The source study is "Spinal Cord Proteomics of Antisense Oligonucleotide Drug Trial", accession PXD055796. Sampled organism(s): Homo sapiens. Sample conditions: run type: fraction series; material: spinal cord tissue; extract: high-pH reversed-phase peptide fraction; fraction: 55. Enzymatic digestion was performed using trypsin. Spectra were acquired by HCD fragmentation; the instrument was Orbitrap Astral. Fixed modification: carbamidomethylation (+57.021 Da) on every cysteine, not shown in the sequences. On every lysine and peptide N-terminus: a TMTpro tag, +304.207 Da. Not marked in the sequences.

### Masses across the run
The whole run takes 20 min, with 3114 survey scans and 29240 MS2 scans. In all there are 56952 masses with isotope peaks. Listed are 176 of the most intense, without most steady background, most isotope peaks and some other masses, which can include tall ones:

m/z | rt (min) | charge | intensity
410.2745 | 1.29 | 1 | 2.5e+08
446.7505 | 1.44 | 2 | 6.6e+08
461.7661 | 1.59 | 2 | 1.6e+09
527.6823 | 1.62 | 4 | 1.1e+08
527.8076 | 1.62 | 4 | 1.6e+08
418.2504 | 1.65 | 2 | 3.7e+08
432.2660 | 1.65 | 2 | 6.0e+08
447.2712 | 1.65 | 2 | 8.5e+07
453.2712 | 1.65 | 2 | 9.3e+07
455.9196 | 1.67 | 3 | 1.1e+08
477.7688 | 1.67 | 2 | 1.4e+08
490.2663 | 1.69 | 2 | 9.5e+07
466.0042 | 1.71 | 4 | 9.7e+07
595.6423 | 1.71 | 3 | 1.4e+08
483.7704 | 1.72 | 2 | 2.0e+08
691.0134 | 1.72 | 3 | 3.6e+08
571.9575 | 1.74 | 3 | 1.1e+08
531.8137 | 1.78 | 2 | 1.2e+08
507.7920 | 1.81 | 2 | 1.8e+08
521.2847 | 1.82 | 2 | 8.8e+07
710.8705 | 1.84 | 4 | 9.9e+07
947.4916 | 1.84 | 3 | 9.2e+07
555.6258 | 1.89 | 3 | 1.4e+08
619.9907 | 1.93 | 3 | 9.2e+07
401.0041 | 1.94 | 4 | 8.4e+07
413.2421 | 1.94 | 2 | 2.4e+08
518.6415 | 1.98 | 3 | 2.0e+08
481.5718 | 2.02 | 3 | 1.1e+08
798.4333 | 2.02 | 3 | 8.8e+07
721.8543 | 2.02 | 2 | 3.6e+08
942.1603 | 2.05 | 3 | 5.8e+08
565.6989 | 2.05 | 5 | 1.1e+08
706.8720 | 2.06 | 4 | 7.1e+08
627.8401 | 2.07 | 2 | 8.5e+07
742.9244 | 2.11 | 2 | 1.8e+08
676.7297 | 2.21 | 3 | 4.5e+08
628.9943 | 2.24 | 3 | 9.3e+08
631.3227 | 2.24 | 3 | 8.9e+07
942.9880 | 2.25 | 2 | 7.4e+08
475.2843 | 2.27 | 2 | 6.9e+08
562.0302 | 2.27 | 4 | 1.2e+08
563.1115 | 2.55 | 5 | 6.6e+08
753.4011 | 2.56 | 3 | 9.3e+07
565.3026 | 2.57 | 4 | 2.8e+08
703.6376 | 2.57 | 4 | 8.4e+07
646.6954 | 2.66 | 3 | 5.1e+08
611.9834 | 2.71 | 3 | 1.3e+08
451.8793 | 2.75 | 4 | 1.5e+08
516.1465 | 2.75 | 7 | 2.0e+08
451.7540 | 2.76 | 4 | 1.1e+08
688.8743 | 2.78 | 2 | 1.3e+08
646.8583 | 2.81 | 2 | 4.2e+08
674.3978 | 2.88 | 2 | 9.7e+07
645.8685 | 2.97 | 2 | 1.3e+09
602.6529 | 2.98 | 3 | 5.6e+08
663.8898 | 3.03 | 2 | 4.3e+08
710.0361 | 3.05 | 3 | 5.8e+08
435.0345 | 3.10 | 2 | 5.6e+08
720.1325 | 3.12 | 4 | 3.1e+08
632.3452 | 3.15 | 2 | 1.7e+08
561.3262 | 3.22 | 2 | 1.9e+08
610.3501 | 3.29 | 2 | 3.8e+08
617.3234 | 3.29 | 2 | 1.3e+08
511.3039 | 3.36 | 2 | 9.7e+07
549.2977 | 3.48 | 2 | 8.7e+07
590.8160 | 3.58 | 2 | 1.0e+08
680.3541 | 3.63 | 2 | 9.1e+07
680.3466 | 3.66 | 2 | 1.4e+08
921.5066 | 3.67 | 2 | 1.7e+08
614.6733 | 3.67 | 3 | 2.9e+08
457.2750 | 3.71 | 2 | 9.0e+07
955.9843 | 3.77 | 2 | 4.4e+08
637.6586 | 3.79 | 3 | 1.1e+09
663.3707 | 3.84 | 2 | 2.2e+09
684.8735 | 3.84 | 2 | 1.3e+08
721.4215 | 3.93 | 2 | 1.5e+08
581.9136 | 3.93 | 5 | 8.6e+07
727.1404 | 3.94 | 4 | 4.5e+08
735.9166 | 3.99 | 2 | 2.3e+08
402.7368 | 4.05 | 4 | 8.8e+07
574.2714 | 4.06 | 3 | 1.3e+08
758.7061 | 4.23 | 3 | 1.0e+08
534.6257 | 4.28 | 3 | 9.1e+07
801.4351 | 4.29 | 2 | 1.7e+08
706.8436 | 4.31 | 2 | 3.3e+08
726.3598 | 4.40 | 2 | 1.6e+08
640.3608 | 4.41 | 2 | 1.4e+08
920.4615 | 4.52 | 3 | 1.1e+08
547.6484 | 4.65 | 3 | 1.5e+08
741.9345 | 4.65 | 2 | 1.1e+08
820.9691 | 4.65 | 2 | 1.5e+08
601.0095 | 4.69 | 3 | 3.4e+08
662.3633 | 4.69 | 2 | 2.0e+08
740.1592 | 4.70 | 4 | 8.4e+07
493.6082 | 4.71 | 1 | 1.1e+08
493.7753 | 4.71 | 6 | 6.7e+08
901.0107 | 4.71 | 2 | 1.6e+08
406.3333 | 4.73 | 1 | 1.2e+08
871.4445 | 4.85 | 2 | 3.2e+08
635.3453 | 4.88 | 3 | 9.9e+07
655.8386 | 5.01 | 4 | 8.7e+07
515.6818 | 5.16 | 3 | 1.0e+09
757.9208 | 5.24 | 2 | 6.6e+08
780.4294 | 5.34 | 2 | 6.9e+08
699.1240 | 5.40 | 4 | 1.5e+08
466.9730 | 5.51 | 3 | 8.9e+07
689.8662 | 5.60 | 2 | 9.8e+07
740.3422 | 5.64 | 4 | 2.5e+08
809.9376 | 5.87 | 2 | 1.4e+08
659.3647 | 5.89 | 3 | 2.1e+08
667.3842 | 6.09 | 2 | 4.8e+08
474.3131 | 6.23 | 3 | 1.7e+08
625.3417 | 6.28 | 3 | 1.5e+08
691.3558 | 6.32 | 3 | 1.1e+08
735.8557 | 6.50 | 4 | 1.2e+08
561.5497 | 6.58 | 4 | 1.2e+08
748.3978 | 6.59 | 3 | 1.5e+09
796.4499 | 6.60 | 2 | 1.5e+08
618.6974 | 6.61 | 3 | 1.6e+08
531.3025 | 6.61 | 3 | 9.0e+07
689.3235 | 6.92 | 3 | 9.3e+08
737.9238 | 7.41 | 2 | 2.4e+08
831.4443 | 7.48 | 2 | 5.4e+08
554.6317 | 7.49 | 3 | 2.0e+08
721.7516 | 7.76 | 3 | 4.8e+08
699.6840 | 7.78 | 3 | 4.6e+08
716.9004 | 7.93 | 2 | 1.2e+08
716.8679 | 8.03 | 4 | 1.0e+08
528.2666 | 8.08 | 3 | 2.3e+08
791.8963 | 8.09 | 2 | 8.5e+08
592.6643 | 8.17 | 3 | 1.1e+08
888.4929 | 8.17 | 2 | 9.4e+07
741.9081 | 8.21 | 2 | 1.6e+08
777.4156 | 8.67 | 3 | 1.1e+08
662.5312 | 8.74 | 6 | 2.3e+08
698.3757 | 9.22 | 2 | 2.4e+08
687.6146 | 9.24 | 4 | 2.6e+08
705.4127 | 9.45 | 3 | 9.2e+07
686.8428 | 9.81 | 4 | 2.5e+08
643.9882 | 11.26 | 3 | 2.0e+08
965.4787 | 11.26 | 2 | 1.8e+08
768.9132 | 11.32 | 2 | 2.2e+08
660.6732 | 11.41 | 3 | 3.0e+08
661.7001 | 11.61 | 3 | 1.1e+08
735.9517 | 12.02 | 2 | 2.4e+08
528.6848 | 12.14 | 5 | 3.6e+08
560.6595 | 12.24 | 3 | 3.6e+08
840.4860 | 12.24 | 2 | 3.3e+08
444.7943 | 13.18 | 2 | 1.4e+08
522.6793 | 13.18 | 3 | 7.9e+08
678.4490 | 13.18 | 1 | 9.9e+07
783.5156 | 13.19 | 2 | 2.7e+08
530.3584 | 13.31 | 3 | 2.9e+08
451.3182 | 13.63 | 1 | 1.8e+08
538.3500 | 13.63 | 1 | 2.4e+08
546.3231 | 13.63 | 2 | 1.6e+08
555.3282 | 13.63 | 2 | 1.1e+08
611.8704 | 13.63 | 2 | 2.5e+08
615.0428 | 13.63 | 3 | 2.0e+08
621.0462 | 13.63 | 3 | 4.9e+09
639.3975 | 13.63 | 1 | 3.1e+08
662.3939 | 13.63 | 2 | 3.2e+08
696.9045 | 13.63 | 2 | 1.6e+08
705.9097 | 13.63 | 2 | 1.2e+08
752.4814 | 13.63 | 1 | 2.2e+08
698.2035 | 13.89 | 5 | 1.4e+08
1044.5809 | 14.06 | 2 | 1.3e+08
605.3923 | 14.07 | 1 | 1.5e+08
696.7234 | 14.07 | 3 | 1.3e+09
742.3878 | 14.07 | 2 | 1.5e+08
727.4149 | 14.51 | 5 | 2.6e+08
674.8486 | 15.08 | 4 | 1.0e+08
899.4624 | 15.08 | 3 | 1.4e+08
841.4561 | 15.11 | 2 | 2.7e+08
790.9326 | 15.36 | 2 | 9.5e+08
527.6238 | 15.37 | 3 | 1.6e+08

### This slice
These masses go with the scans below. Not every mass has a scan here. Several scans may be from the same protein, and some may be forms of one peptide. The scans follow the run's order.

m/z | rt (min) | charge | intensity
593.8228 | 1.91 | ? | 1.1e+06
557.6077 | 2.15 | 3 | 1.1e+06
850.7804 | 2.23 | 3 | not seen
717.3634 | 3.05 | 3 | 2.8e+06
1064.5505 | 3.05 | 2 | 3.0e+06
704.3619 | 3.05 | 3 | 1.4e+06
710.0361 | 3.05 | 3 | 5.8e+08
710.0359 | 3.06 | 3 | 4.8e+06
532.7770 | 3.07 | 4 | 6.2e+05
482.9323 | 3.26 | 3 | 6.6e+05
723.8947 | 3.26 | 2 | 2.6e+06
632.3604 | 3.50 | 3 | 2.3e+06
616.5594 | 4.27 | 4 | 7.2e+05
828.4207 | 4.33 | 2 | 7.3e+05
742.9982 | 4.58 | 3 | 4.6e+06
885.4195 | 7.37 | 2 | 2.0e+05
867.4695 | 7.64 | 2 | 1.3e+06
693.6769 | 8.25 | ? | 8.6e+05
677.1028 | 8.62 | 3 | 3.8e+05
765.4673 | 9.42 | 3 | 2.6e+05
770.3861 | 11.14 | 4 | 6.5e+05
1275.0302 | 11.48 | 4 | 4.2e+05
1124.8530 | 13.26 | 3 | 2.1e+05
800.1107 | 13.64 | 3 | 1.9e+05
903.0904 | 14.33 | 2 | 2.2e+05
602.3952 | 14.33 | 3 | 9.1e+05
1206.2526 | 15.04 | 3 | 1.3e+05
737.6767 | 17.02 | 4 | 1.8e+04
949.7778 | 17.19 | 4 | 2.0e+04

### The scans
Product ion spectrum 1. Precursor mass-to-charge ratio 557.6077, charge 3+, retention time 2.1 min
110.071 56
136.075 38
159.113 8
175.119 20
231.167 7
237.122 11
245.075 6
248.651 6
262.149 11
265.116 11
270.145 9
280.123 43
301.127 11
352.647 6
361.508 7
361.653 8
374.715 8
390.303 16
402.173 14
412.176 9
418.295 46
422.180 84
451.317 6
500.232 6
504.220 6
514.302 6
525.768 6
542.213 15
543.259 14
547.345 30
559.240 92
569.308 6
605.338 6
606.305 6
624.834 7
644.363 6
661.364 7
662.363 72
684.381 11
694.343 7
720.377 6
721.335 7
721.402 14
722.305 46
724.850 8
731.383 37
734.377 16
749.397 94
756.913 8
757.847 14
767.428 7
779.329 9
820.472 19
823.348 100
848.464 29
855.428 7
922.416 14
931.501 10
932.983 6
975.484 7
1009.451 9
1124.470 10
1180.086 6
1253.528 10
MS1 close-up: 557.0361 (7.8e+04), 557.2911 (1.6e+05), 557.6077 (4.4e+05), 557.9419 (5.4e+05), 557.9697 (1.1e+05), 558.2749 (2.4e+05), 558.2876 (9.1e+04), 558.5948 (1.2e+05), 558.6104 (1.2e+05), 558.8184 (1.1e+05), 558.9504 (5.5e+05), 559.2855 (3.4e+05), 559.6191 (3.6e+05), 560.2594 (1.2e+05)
Peak annotations: 110.071 = imm. H, 136.075 = imm. Y, 175.119 = y1, 237.122 = TY-CO internal, 245.075 = ED internal, 262.149 = y2, 265.116 = TY internal, 280.123 = y4^2, 301.127 = YH internal, 352.647 = y5-H2O^2, 361.653 = y5^2, 390.303 = a1, 402.173 = TYH internal, 412.176 = y6^2, 418.295 = b1, 422.180 = y3, 542.213 = y4-NH3, 547.345 = b2, 559.240 = y4, 644.363 = b3-H2O, 662.363 = b3, 721.402 = a4, 722.305 = y5, 731.383 = b4-H2O, 749.397 = b4, 820.472 = a5, 823.348 = y6, 848.464 = b5, 922.416 = y7, 931.501 = b6-H2O, 1009.451 = y8, 1124.470 = y9, 1253.528 = y10
Possible identities: {"LEDSVTYHCSR": "99%"}
Source protein: Complement factor B (CFB, P00751)

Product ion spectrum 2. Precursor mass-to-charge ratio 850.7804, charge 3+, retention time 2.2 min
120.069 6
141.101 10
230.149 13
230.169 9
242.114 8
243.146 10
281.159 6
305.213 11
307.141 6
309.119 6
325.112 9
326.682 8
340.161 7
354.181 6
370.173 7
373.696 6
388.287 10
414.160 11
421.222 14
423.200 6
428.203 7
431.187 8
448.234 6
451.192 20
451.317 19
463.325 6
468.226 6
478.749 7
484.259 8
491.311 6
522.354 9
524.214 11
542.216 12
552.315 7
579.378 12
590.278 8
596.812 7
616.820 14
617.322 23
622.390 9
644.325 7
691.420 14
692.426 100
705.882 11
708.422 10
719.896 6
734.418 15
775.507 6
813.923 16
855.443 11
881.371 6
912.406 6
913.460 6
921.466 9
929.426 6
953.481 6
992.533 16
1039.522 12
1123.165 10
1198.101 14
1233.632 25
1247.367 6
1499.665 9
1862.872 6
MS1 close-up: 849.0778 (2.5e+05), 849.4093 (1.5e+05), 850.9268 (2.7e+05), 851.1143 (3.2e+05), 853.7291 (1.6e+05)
Peak annotations: 305.213 = intact tag, 451.317 = y1, 463.325 = a2, 491.311 = b2, 705.882 = b8^2, 708.422 = y3, 813.923 = b10^2, 855.443 = b11-H2O^2, 913.460 = b12-NH3^2, 1039.522 = y6, 1499.665 = y10
Possible identities: {"SVAGKEDN(+0.98)TDTDQEK": "95%"}
Source protein: Kinesin-like protein KIF21A (KIF21A, Q7Z4S6)

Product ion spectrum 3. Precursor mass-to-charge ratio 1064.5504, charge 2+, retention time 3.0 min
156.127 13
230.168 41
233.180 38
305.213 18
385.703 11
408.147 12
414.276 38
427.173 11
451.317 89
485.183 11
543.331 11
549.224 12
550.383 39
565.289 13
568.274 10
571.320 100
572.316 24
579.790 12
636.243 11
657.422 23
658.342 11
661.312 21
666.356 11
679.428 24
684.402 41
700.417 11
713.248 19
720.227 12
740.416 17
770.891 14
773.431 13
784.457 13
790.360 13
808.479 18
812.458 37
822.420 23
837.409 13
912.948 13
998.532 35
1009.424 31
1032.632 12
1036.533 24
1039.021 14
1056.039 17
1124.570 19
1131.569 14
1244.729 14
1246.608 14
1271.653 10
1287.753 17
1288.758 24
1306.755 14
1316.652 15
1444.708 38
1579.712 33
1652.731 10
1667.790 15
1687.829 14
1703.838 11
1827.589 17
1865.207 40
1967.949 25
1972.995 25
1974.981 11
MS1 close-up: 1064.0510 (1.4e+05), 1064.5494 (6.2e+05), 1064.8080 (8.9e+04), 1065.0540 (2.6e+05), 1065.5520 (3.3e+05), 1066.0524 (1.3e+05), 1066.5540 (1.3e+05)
Peak annotations: 305.213 = intact tag, 414.276 = a1, 451.317 = y1, 543.331 = a2, 550.383 = y2, 571.320 = b2, 679.428 = y3, 684.402 = b3, 770.891 = y10-NH3^2, 808.479 = y4, 812.458 = b4, 1056.039 = p-NH3^2, 1131.569 = y6, 1316.652 = y8, 1444.708 = y9
Possible identities: {"HELQANCYEEVK": "99%"}
Source protein: Cofilin-1 (CFL1, P23528)

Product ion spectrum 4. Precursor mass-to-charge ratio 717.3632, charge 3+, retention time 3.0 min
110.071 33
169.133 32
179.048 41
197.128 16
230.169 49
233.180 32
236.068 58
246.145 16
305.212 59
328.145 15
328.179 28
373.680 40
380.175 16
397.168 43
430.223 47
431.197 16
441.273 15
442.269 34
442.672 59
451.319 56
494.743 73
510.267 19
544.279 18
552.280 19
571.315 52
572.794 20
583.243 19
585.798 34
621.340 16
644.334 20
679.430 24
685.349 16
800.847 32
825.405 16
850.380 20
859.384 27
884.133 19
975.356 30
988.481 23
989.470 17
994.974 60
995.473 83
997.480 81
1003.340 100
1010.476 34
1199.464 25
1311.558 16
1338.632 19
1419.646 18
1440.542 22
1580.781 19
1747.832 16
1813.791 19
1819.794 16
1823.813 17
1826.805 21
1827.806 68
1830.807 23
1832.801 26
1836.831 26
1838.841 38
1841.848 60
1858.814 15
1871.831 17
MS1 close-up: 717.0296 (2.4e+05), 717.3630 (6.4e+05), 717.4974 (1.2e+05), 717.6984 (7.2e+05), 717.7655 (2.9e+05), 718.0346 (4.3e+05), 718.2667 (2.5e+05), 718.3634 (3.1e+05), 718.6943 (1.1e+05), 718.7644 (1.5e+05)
Peak annotations: 110.071 = imm. H, 305.212 = intact tag, 442.269 = b1, 451.319 = y1, 571.315 = b2, 679.430 = y3, 800.847 = b10^2, 850.380 = b11^2, 1338.632 = y8
Possible identities: {"HELQANCYEEVK with a sodium ion in place of a proton (+21.982 Da) (unlocalised)": "40%"}
Source protein: Cofilin-1 (CFL1, P23528), if the peptide is right

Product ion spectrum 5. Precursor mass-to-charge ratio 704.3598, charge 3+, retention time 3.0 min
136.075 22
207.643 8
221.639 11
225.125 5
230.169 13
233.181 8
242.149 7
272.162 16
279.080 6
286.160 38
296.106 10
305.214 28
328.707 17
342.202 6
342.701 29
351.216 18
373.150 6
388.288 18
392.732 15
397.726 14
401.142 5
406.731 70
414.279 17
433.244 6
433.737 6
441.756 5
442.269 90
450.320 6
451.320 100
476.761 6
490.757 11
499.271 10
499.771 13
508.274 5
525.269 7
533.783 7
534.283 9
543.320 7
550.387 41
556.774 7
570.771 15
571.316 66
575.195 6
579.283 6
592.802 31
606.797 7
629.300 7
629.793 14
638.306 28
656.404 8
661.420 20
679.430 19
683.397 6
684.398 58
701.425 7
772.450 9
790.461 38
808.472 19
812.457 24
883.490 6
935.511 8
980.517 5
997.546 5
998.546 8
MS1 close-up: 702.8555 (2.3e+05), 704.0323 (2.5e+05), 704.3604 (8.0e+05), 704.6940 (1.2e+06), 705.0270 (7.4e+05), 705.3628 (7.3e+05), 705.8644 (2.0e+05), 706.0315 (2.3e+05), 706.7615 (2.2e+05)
Peak annotations: -
Possible identities: none found

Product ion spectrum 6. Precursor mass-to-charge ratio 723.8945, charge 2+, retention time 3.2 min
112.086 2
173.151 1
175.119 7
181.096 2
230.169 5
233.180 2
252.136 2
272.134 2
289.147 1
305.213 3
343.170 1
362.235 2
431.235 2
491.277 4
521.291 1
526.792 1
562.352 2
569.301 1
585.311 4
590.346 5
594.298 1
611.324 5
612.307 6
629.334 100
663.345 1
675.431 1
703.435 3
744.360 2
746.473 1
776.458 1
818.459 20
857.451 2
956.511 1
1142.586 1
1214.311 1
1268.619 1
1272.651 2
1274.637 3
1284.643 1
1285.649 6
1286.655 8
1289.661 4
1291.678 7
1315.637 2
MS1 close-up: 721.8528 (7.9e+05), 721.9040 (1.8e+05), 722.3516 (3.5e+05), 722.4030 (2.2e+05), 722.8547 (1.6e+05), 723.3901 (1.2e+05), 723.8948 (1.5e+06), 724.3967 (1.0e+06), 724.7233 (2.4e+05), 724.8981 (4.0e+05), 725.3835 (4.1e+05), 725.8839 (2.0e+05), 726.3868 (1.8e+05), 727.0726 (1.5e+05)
Peak annotations: 112.086 = imm. R-NH3, 175.119 = y1, 272.134 = y2-NH3, 305.213 = intact tag, 343.170 = y3-NH3, 362.235 = b1, 431.235 = y4, 491.277 = b2, 562.352 = a3, 590.346 = b3, 611.324 = y6-H2O, 612.307 = y6-NH3, 629.334 = y6, 675.431 = a4, 703.435 = b4, 744.360 = y7, 818.459 = b5, 857.451 = y8, 956.511 = y9, 1272.651 = b10
Possible identities: {"GEVLDPTAANR": "99%"}
Source protein: RUS family member 1 (RUSF1, Q96GQ5)

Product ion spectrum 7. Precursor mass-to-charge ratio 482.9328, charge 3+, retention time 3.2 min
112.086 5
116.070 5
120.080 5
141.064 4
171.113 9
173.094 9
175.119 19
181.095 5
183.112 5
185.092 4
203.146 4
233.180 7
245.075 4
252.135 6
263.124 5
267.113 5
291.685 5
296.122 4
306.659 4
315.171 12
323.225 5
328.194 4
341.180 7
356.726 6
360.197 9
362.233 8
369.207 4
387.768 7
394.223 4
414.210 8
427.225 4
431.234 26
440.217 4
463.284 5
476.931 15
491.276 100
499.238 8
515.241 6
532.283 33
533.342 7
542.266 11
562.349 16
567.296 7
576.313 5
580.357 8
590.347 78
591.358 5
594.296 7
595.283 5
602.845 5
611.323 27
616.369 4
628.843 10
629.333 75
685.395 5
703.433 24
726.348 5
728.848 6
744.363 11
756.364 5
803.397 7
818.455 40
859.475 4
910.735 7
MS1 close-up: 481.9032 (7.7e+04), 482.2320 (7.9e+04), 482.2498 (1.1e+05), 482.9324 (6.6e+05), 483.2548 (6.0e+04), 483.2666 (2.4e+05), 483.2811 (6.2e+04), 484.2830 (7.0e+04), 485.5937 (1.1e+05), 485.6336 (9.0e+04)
The same neutral mass as scan 6, at another charge and at about the same time. The peaks in common include scan 6's b2, b3, b4, b5, y1, y4, y6 and y7.
Peak annotations: 112.086 = imm. R-NH3, 175.119 = y1, 306.659 = y6-NH3^2, 315.171 = y6^2, 341.180 = PTAA internal, 360.197 = y3, 362.233 = b1, 414.210 = y4-NH3, 431.234 = y4, 463.284 = a2, 476.931 = p-H2O^3, 491.276 = b2, 532.283 = y5, 562.349 = a3, 590.347 = b3, 611.323 = y6-H2O, 629.333 = y6, 703.433 = b4, 726.348 = y7-H2O, 744.363 = y7, 818.455 = b5
Possible identities: {"GEVLDPTAANR": "99%"}
Source protein: RUS family member 1 (RUSF1, Q96GQ5)

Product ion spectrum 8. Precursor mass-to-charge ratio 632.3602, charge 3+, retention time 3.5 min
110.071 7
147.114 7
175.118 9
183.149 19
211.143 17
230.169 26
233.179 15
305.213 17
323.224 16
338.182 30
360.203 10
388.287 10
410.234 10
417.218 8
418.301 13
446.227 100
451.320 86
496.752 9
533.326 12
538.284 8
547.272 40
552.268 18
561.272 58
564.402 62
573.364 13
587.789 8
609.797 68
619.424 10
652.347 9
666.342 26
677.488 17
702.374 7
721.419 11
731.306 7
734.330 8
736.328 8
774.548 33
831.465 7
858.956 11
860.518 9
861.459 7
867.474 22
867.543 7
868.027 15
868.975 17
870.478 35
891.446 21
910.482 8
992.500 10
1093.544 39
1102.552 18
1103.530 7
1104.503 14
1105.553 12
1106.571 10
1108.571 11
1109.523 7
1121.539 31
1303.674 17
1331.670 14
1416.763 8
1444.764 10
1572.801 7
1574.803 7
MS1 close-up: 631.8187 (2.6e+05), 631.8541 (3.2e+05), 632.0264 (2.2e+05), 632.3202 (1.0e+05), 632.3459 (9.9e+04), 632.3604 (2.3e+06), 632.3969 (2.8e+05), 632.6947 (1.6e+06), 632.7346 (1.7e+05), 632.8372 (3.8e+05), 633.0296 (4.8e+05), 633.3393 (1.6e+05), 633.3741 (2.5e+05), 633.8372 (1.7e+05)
Peak annotations: 183.149 = PL-CO internal, 211.143 = PL internal, 305.213 = intact tag, 360.203 = b3^2, 446.227 = b5^2, 451.320 = y1, 496.752 = b6^2, 552.268 = b7-H2O^2, 561.272 = b7^2, 564.402 = y2, 609.797 = b8^2, 666.342 = b9^2, 677.488 = y3, 702.374 = b3-NH3, 774.548 = y4, 891.446 = b5, 992.500 = b6, 1093.544 = a7, 1103.530 = b7-H2O, 1104.503 = b7-NH3, 1121.539 = b7, 1303.674 = a9, 1331.670 = b9, 1416.763 = y10-H2O, 1444.764 = b10
Possible identities: {"REEGDTEPLLK": "99%"}
Source protein: Capping protein-inhibiting regulator of actin dynamics (CRACD, Q6ZU35)

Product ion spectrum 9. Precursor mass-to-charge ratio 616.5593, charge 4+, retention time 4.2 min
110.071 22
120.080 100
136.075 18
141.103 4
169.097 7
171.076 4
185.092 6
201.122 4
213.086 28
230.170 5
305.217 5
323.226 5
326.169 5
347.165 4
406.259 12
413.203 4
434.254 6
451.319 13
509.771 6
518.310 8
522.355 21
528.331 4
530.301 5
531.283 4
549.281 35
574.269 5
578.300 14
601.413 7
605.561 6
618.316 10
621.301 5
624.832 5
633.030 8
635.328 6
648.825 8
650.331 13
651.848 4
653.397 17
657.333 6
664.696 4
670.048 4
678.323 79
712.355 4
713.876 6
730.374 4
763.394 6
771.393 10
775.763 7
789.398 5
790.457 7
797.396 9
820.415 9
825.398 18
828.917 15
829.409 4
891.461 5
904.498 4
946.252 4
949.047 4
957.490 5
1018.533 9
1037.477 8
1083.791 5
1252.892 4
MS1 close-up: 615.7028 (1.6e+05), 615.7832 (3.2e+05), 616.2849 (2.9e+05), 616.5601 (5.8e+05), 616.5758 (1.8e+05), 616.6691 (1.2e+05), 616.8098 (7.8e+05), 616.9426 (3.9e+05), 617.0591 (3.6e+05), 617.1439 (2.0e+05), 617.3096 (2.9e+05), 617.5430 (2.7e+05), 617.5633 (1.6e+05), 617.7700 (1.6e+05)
Peak annotations: 110.071 = imm. H, 120.080 = imm. F, 185.092 = PD-CO internal, 201.122 = LS internal, 213.086 = PD internal, 326.169 = PDL internal, 406.259 = a1, 413.203 = PDLS internal, 434.254 = b1, 451.319 = y1, 509.771 = y6^2, 522.355 = y2, 549.281 = b2, 578.300 = y7^2, 621.301 = PDLSAH internal, 648.825 = y9-NH3^2, 650.331 = a3, 653.397 = y3, 657.333 = y9^2, 678.323 = b3, 713.876 = y10^2, 771.393 = y11^2, 790.457 = y4, 797.396 = a4, 825.398 = b4, 904.498 = y5, 1018.533 = y6, 1037.477 = b6
Possible identities: {"EDEFPDLSAHNNHMAK": "99%"}
Source protein: Creatine kinase B-type (CKB, P12277)

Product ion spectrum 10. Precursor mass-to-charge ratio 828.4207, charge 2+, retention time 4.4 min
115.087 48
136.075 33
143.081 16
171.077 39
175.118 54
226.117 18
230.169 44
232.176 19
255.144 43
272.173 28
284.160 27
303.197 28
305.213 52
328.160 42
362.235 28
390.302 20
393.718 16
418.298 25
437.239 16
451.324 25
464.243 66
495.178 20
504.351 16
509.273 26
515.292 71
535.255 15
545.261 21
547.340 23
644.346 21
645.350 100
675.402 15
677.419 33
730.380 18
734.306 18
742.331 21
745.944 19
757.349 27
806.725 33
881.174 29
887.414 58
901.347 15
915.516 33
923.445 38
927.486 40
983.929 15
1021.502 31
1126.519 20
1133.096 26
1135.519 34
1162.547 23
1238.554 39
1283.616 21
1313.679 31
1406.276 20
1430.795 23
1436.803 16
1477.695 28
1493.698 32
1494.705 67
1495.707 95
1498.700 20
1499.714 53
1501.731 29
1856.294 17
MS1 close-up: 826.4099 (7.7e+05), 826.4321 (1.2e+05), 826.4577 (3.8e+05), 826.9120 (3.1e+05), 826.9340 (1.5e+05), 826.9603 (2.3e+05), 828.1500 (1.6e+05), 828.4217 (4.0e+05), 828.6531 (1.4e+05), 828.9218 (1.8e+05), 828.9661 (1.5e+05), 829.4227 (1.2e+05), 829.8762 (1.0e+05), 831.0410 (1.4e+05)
Peak annotations: 136.075 = imm. Y, 175.118 = y1, 255.144 = y2-NH3, 272.173 = y2, 305.213 = intact tag, 390.302 = a1, 418.298 = b1, 547.340 = b2, 923.445 = y8, 1021.502 = b7, 1238.554 = y11, 1283.616 = b9
Possible identities: {"LEGEACGVYTPR": "99%"}
Source protein: Insulin-like growth factor-binding protein 2 (IGFBP2, P18065)

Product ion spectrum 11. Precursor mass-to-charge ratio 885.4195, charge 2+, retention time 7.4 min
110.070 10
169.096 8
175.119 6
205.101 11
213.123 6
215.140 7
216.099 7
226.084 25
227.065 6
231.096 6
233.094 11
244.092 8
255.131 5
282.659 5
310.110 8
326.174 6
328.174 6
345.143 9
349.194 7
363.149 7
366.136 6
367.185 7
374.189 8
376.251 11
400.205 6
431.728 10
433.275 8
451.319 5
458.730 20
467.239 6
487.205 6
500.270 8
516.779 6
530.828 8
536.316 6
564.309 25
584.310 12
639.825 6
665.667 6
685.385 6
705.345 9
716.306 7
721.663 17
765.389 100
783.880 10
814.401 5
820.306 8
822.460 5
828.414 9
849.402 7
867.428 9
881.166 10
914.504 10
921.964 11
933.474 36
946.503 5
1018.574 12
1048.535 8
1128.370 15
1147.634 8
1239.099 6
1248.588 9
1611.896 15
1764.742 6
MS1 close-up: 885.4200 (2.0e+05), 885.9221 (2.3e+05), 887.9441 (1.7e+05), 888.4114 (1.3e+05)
Peak annotations: 231.096 = y2-H2O, 345.143 = y3-H2O, 363.149 = y3, 376.251 = b1, 433.275 = b2, 536.316 = a3, 564.309 = b3, 765.389 = b5, 933.474 = b7
Possible identities: {"AGMSNPALTMENET": "90%"}
Source protein: Palmitoyltransferase ZDHHC2 (ZDHHC2, Q9UIJ5)

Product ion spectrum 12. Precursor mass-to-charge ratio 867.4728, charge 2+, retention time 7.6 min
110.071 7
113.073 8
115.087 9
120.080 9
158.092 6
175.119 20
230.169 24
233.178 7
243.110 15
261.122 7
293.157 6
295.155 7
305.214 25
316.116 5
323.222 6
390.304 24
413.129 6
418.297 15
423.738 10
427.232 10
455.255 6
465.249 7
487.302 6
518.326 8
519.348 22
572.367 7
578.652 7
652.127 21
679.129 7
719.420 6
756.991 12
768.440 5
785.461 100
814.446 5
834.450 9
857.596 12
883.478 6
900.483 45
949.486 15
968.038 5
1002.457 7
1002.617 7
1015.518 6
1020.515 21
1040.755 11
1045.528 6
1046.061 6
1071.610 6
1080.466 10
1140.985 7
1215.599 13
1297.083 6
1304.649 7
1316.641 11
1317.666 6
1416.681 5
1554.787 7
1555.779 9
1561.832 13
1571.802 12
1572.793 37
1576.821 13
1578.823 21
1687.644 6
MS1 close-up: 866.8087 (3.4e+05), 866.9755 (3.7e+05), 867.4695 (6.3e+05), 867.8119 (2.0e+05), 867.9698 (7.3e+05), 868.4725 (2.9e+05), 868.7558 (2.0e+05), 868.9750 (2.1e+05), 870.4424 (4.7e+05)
Peak annotations: 158.092 = y1-NH3, 175.119 = y1, 243.110 = NQ internal, 305.214 = intact tag, 316.116 = AED internal, 390.304 = a1, 418.297 = b1, 427.232 = ALNQ internal, 487.302 = y4, 519.348 = b2, 572.367 = b3-H2O, 719.420 = b4, 768.440 = y7-NH3, 785.461 = y7, 834.450 = b5, 883.478 = y8-NH3, 900.483 = y8, 949.486 = b6, 1015.518 = y9, 1020.515 = b7, 1215.599 = y11, 1316.641 = y12
Possible identities: {"LTAEDDALNQIAR": "99%"}
Source protein: Isoform 4 of Leucine-rich repeat flightless-interacting protein 1 (LRRFIP1, Q32MZ4-4)

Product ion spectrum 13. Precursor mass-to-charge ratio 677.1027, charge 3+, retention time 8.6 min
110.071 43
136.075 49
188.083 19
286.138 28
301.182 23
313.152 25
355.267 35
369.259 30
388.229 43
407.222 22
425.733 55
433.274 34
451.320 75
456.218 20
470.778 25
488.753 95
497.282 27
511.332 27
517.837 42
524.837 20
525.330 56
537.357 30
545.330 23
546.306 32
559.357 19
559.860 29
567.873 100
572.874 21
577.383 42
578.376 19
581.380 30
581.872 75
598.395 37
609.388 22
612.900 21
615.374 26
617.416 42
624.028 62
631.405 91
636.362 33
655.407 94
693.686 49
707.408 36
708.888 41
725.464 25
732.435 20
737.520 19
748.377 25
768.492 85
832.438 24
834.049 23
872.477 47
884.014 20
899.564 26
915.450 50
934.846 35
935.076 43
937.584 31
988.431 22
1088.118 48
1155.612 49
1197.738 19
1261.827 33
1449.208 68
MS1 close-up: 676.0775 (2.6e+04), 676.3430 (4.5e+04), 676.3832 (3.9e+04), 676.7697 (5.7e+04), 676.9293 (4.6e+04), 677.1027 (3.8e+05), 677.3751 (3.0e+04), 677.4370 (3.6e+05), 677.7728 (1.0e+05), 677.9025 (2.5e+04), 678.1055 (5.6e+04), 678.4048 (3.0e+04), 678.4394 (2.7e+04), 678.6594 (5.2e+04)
Peak annotations: 313.152 = PNT internal, 369.259 = b1^2, 451.320 = y1, 525.330 = b4^2, 572.874 = b5-H2O^2, 581.872 = b5^2, 598.395 = y2, 631.405 = b6^2, 655.407 = y3, 737.520 = b1, 768.492 = y4, 1261.827 = b6
Possible identities: {"KPNTLVLGFK": "99%"}
Source protein: Solute carrier family 12 member 2 (SLC12A2, P55011)

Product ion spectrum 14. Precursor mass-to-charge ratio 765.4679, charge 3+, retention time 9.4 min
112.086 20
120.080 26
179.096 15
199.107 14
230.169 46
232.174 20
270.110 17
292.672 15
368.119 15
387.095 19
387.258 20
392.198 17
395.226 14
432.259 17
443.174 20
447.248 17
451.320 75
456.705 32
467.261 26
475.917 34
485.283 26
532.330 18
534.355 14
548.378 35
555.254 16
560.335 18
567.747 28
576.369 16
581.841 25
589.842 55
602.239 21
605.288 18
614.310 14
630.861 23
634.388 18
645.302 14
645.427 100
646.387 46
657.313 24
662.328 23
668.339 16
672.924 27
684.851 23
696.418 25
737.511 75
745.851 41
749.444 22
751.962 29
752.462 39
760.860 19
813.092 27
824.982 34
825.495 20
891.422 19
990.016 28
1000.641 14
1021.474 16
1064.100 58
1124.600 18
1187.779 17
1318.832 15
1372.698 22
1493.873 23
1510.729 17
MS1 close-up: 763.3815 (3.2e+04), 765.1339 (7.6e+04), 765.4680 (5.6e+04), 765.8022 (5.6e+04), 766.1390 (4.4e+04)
Peak annotations: 120.080 = imm. F, 451.320 = y1, 548.378 = y2, 589.842 = b5^2, 645.427 = y3, 646.387 = b6^2, 668.339 = PCSLPL internal, 737.511 = b1, 824.982 = b9^2
Possible identities: {"KPPCSLPLFPPK with an M+1 precursor": "99%"}
Source protein: CapZ-interacting protein (RCSD1, Q6JBY9)

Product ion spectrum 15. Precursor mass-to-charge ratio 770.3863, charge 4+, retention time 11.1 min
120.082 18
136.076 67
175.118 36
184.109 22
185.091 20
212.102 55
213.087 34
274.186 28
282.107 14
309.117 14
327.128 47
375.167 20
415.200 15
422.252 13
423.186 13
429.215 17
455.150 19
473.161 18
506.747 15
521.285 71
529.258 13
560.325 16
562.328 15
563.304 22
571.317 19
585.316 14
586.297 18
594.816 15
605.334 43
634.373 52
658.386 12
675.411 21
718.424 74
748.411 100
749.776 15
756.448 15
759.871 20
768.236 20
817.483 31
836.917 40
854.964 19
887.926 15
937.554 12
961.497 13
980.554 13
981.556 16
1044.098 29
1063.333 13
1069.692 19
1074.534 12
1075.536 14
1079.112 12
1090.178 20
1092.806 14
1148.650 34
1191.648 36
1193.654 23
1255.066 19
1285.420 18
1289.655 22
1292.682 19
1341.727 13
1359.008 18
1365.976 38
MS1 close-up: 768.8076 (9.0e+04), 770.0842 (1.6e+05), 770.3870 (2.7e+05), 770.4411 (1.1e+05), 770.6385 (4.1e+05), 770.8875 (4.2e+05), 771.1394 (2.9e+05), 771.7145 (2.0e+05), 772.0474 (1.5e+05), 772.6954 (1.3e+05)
Peak annotations: 136.076 = imm. Y, 175.118 = y1, 274.186 = y2, 327.128 = NPD internal, 375.167 = PNY internal, 521.285 = b2, 605.334 = y5, 634.373 = b3, 718.424 = y6, 748.411 = b4, 817.483 = y7, 980.554 = y8, 1074.534 = b7, 1075.536 = b7 13C, 1191.648 = y10, 1289.655 = y11-NH3
Possible identities: {"TDLNPDNLQGGDDLDPNYVLSSR(+0.98)VR": "40%"}
Source protein: Creatine kinase B-type (CKB, P12277), if the peptide is right

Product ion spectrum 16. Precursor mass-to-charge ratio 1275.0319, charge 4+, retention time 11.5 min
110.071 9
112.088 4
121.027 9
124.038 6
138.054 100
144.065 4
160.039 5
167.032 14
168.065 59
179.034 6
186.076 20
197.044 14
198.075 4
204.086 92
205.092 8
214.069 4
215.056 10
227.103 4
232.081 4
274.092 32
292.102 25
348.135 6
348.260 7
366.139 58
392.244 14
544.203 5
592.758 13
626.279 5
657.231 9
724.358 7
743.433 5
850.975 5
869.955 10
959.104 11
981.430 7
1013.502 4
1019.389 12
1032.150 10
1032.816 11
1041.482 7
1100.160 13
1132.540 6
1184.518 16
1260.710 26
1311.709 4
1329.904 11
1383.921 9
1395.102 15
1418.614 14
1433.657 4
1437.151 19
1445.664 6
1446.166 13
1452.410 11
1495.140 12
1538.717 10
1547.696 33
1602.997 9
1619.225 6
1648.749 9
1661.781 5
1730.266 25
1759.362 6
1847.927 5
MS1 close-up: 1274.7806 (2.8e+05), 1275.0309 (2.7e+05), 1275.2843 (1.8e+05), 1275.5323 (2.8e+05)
Peak annotations: 110.071 = imm. H, 112.088 = imm. R-NH3, 138.054 = ox HexNAc fragment, 144.065 = ox HexNAc fragment, 168.065 = ox HexNAc-2H2O, 186.076 = ox HexNAc-H2O, 204.086 = ox HexNAc, 274.092 = ox NeuAc-H2O, 292.102 = ox NeuAc, 366.139 = ox HexHexNAc, 392.244 = b1, 592.758 = y9^2, 657.231 = ox HexHexNAcNeuAc, 724.358 = y6, 981.430 = y16^2, 1184.518 = y9, 1418.614 = y11, 1445.664 = Y0^2, 1446.166 = Y0^2 13C, 1648.749 = Y2^2
Possible identities: {"SPYYN(+2204.77)VSDEISFHCYDGYTLR with an M+2 precursor": "90%"}
Source protein: Complement factor B (CFB, P00751)

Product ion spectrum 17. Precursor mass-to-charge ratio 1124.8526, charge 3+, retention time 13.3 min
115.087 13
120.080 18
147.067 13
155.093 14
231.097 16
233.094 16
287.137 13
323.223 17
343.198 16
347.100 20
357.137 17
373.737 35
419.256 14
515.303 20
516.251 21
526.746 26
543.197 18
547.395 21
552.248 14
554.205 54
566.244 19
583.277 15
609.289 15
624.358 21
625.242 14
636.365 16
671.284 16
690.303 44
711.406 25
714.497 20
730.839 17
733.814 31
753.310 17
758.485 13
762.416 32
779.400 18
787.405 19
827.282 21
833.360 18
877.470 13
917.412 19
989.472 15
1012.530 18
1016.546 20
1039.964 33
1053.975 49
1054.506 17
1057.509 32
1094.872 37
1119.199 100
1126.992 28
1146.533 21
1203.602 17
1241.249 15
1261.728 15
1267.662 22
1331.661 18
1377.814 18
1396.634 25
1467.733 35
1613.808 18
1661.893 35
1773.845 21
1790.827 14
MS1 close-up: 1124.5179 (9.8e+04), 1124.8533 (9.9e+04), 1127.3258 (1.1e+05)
Peak annotations: 287.137 = y2-NH3, 624.358 = y5-H2O, 989.472 = y8, 1203.602 = y10, 1331.661 = y11, 1613.808 = y14-NH3, 1773.845 = y15-NH3, 1790.827 = y15
Possible identities: {"MTTDSDPSQQWCADLQTLDTMQPIER with an M+1 precursor": "60%"}
Source protein: Intersectin-2 (ITSN2, Q9NZM3), if the peptide is right

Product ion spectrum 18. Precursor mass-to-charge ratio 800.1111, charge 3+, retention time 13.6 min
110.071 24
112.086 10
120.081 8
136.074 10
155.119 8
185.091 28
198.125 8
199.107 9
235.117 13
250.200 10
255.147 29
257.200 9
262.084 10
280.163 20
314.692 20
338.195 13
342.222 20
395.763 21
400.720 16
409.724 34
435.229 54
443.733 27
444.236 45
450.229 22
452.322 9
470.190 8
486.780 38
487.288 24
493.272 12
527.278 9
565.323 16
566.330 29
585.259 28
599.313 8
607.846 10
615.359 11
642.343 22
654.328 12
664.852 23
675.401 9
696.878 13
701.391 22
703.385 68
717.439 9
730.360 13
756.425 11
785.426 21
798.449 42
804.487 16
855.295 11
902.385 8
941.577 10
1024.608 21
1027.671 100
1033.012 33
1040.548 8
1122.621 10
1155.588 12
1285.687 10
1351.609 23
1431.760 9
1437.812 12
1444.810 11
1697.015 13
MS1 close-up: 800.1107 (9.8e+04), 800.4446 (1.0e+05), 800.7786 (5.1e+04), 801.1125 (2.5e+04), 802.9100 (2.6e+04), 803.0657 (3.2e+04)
Peak annotations: 110.071 = imm. H, 112.086 = imm. R-NH3, 120.081 = imm. F, 255.147 = y2-NH3, 400.720 = b4^2, 435.229 = b5-H2O^2, 444.236 = b5^2, 527.278 = PQLTS internal, 566.330 = b2, 607.846 = b8^2, 675.401 = a3, 701.391 = y6, 703.385 = b3, 756.425 = y13^2, 798.449 = y7, 1024.608 = y9, 1285.687 = y11
Possible identities: {"NFHPSILTCLLPQLTSPR": "99%"}
Source protein: Cullin-associated NEDD8-dissociated protein 1 (CAND1, Q86VP6)

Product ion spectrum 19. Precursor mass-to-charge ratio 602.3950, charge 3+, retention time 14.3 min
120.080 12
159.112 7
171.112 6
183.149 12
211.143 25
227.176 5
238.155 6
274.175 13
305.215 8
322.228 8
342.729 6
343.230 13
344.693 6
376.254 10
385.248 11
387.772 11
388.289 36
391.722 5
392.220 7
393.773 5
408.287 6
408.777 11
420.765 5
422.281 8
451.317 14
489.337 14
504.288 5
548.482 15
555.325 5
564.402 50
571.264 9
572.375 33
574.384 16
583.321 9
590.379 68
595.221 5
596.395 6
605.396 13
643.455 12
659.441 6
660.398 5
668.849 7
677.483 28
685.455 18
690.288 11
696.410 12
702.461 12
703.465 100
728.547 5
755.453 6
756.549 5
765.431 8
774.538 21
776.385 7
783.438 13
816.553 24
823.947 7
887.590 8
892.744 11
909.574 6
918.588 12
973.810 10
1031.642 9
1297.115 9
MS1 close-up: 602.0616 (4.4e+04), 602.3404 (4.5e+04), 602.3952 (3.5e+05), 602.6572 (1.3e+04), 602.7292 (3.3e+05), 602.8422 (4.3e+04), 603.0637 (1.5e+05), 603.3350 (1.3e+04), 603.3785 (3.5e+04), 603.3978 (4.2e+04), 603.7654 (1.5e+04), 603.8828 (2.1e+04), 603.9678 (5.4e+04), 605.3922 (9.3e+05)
Peak annotations: 183.149 = PL-CO internal, 211.143 = PL internal, 227.176 = LI internal, 305.215 = intact tag, 376.254 = b1, 387.772 = y4^2, 422.281 = y5-H2O^2, 489.337 = b2, 564.402 = y2, 572.375 = b3-H2O, 590.379 = b3, 596.395 = p-H2O^3, 677.483 = y3, 685.455 = b4-H2O, 703.465 = b4, 774.538 = y4, 816.553 = b5, 887.590 = b6, 918.588 = y6, 1031.642 = b8
Possible identities: {"ALTLIAGSPLKI": "99%"}
Source protein: Cullin-associated NEDD8-dissociated protein 1 (CAND1, Q86VP6)

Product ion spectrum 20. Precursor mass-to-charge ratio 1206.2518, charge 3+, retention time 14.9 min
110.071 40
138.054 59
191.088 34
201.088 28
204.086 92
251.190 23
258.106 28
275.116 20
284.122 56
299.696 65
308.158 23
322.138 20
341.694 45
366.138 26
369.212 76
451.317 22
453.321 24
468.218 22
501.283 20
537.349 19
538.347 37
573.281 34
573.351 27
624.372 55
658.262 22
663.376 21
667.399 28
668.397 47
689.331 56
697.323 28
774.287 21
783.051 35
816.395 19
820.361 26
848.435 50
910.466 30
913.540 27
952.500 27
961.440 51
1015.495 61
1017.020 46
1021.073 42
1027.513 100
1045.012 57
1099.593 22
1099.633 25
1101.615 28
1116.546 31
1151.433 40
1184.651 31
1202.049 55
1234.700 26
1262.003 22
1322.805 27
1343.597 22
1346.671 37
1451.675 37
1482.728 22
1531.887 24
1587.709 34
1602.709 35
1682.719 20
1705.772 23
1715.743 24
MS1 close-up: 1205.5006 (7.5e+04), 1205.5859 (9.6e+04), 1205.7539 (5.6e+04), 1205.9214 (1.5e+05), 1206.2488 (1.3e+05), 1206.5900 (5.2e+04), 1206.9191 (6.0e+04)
Peak annotations: -
Possible identities: unknown

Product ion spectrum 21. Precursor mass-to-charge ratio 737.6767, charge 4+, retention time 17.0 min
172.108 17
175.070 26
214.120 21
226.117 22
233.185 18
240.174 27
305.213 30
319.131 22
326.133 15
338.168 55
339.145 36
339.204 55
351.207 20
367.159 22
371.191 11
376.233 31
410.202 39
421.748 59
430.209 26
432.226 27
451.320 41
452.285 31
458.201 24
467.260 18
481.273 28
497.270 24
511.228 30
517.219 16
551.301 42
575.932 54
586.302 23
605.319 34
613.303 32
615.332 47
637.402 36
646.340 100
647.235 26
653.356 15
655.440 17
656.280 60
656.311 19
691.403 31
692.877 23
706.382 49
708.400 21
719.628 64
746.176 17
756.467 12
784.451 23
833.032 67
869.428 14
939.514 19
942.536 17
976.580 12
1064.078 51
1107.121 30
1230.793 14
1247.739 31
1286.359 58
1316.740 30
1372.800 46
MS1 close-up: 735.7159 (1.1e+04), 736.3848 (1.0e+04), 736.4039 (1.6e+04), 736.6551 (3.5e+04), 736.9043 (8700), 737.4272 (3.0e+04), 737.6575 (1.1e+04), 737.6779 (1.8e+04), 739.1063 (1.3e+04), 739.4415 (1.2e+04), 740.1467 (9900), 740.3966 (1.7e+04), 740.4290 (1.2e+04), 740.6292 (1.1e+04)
Peak annotations: -
Possible identities: unassigned

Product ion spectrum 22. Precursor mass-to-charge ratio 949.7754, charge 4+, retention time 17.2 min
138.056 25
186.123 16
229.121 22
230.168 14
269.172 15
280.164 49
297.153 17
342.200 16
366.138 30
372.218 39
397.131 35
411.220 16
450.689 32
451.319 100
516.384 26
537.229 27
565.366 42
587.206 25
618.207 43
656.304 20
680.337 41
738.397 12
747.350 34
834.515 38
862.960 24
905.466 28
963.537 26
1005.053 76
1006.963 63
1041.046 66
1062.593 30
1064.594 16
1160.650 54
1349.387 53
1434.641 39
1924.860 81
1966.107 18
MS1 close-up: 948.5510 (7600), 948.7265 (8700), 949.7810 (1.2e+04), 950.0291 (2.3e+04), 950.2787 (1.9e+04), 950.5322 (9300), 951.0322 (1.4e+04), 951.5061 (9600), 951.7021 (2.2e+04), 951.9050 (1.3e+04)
Peak annotations: -
Possible identities: none found

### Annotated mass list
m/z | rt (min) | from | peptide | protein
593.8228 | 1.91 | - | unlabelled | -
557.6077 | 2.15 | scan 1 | LEDSVTYHCSR | CFB
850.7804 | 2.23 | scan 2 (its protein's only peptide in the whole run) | SVAGKEDN(+0.98)TDTDQEK | KIF21A (rests on one peptide)
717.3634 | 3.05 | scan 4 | HELQANCYEEVK plus a sodium ion in place of a proton (+21.982 Da), site not determined (only a guess) | CFL1, if the peptide is right
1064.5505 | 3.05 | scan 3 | HELQANCYEEVK | CFL1
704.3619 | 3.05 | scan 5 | unlabelled | -
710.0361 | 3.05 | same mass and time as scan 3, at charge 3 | HELQANCYEEVK | CFL1
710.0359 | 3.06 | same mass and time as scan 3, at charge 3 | HELQANCYEEVK | CFL1
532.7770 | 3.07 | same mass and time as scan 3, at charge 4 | HELQANCYEEVK | CFL1
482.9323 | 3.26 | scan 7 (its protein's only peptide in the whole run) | GEVLDPTAANR | RUSF1 (rests on one peptide)
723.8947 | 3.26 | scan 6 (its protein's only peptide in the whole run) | GEVLDPTAANR | RUSF1 (rests on one peptide)
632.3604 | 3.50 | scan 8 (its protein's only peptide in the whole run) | REEGDTEPLLK | CRACD (rests on one peptide)
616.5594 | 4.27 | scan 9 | EDEFPDLSAHNNHMAK | CKB
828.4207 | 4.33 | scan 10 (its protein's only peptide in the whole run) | LEGEACGVYTPR | IGFBP2 (rests on one peptide)
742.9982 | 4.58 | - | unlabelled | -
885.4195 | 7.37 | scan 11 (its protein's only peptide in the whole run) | AGMSNPALTMENET | ZDHHC2 (rests on one peptide)
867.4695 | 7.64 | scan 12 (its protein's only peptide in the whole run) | LTAEDDALNQIAR | LRRFIP1 (rests on one peptide)
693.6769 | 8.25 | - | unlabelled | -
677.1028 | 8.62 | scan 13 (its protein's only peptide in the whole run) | KPNTLVLGFK | SLC12A2 (rests on one peptide)
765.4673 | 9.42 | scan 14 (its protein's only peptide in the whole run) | KPPCSLPLFPPK with an M+1 precursor | RCSD1 (rests on one peptide)
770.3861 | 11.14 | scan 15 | TDLNPDNLQGGDDLDPNYVLSSR(+0.98)VR (only a guess) | CKB, if the peptide is right
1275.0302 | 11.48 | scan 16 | SPYYN(+2204.77)VSDEISFHCYDGYTLR with an M+2 precursor | CFB
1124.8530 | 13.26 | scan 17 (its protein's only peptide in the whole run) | MTTDSDPSQQWCADLQTLDTMQPIER with an M+1 precursor (uncertain) | ITSN2, if the peptide is right (rests on one peptide)
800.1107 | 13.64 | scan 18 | NFHPSILTCLLPQLTSPR | CAND1
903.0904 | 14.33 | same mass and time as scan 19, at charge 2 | ALTLIAGSPLKI | CAND1
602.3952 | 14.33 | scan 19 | ALTLIAGSPLKI | CAND1
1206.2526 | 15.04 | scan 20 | unlabelled | -
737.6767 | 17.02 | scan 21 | unlabelled | -
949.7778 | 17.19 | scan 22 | unlabelled | -

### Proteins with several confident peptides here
- Scans 1 and 16: 2 peptides of Complement factor B (CFB, P00751). These scans cover residues 118-138 and 183-193 of its 764 residues.
- Scans 18 and 19: 2 peptides of Cullin-associated NEDD8-dissociated protein 1 (CAND1, Q86VP6). These scans cover residues 171-188 and 631-642 of its 1230 residues.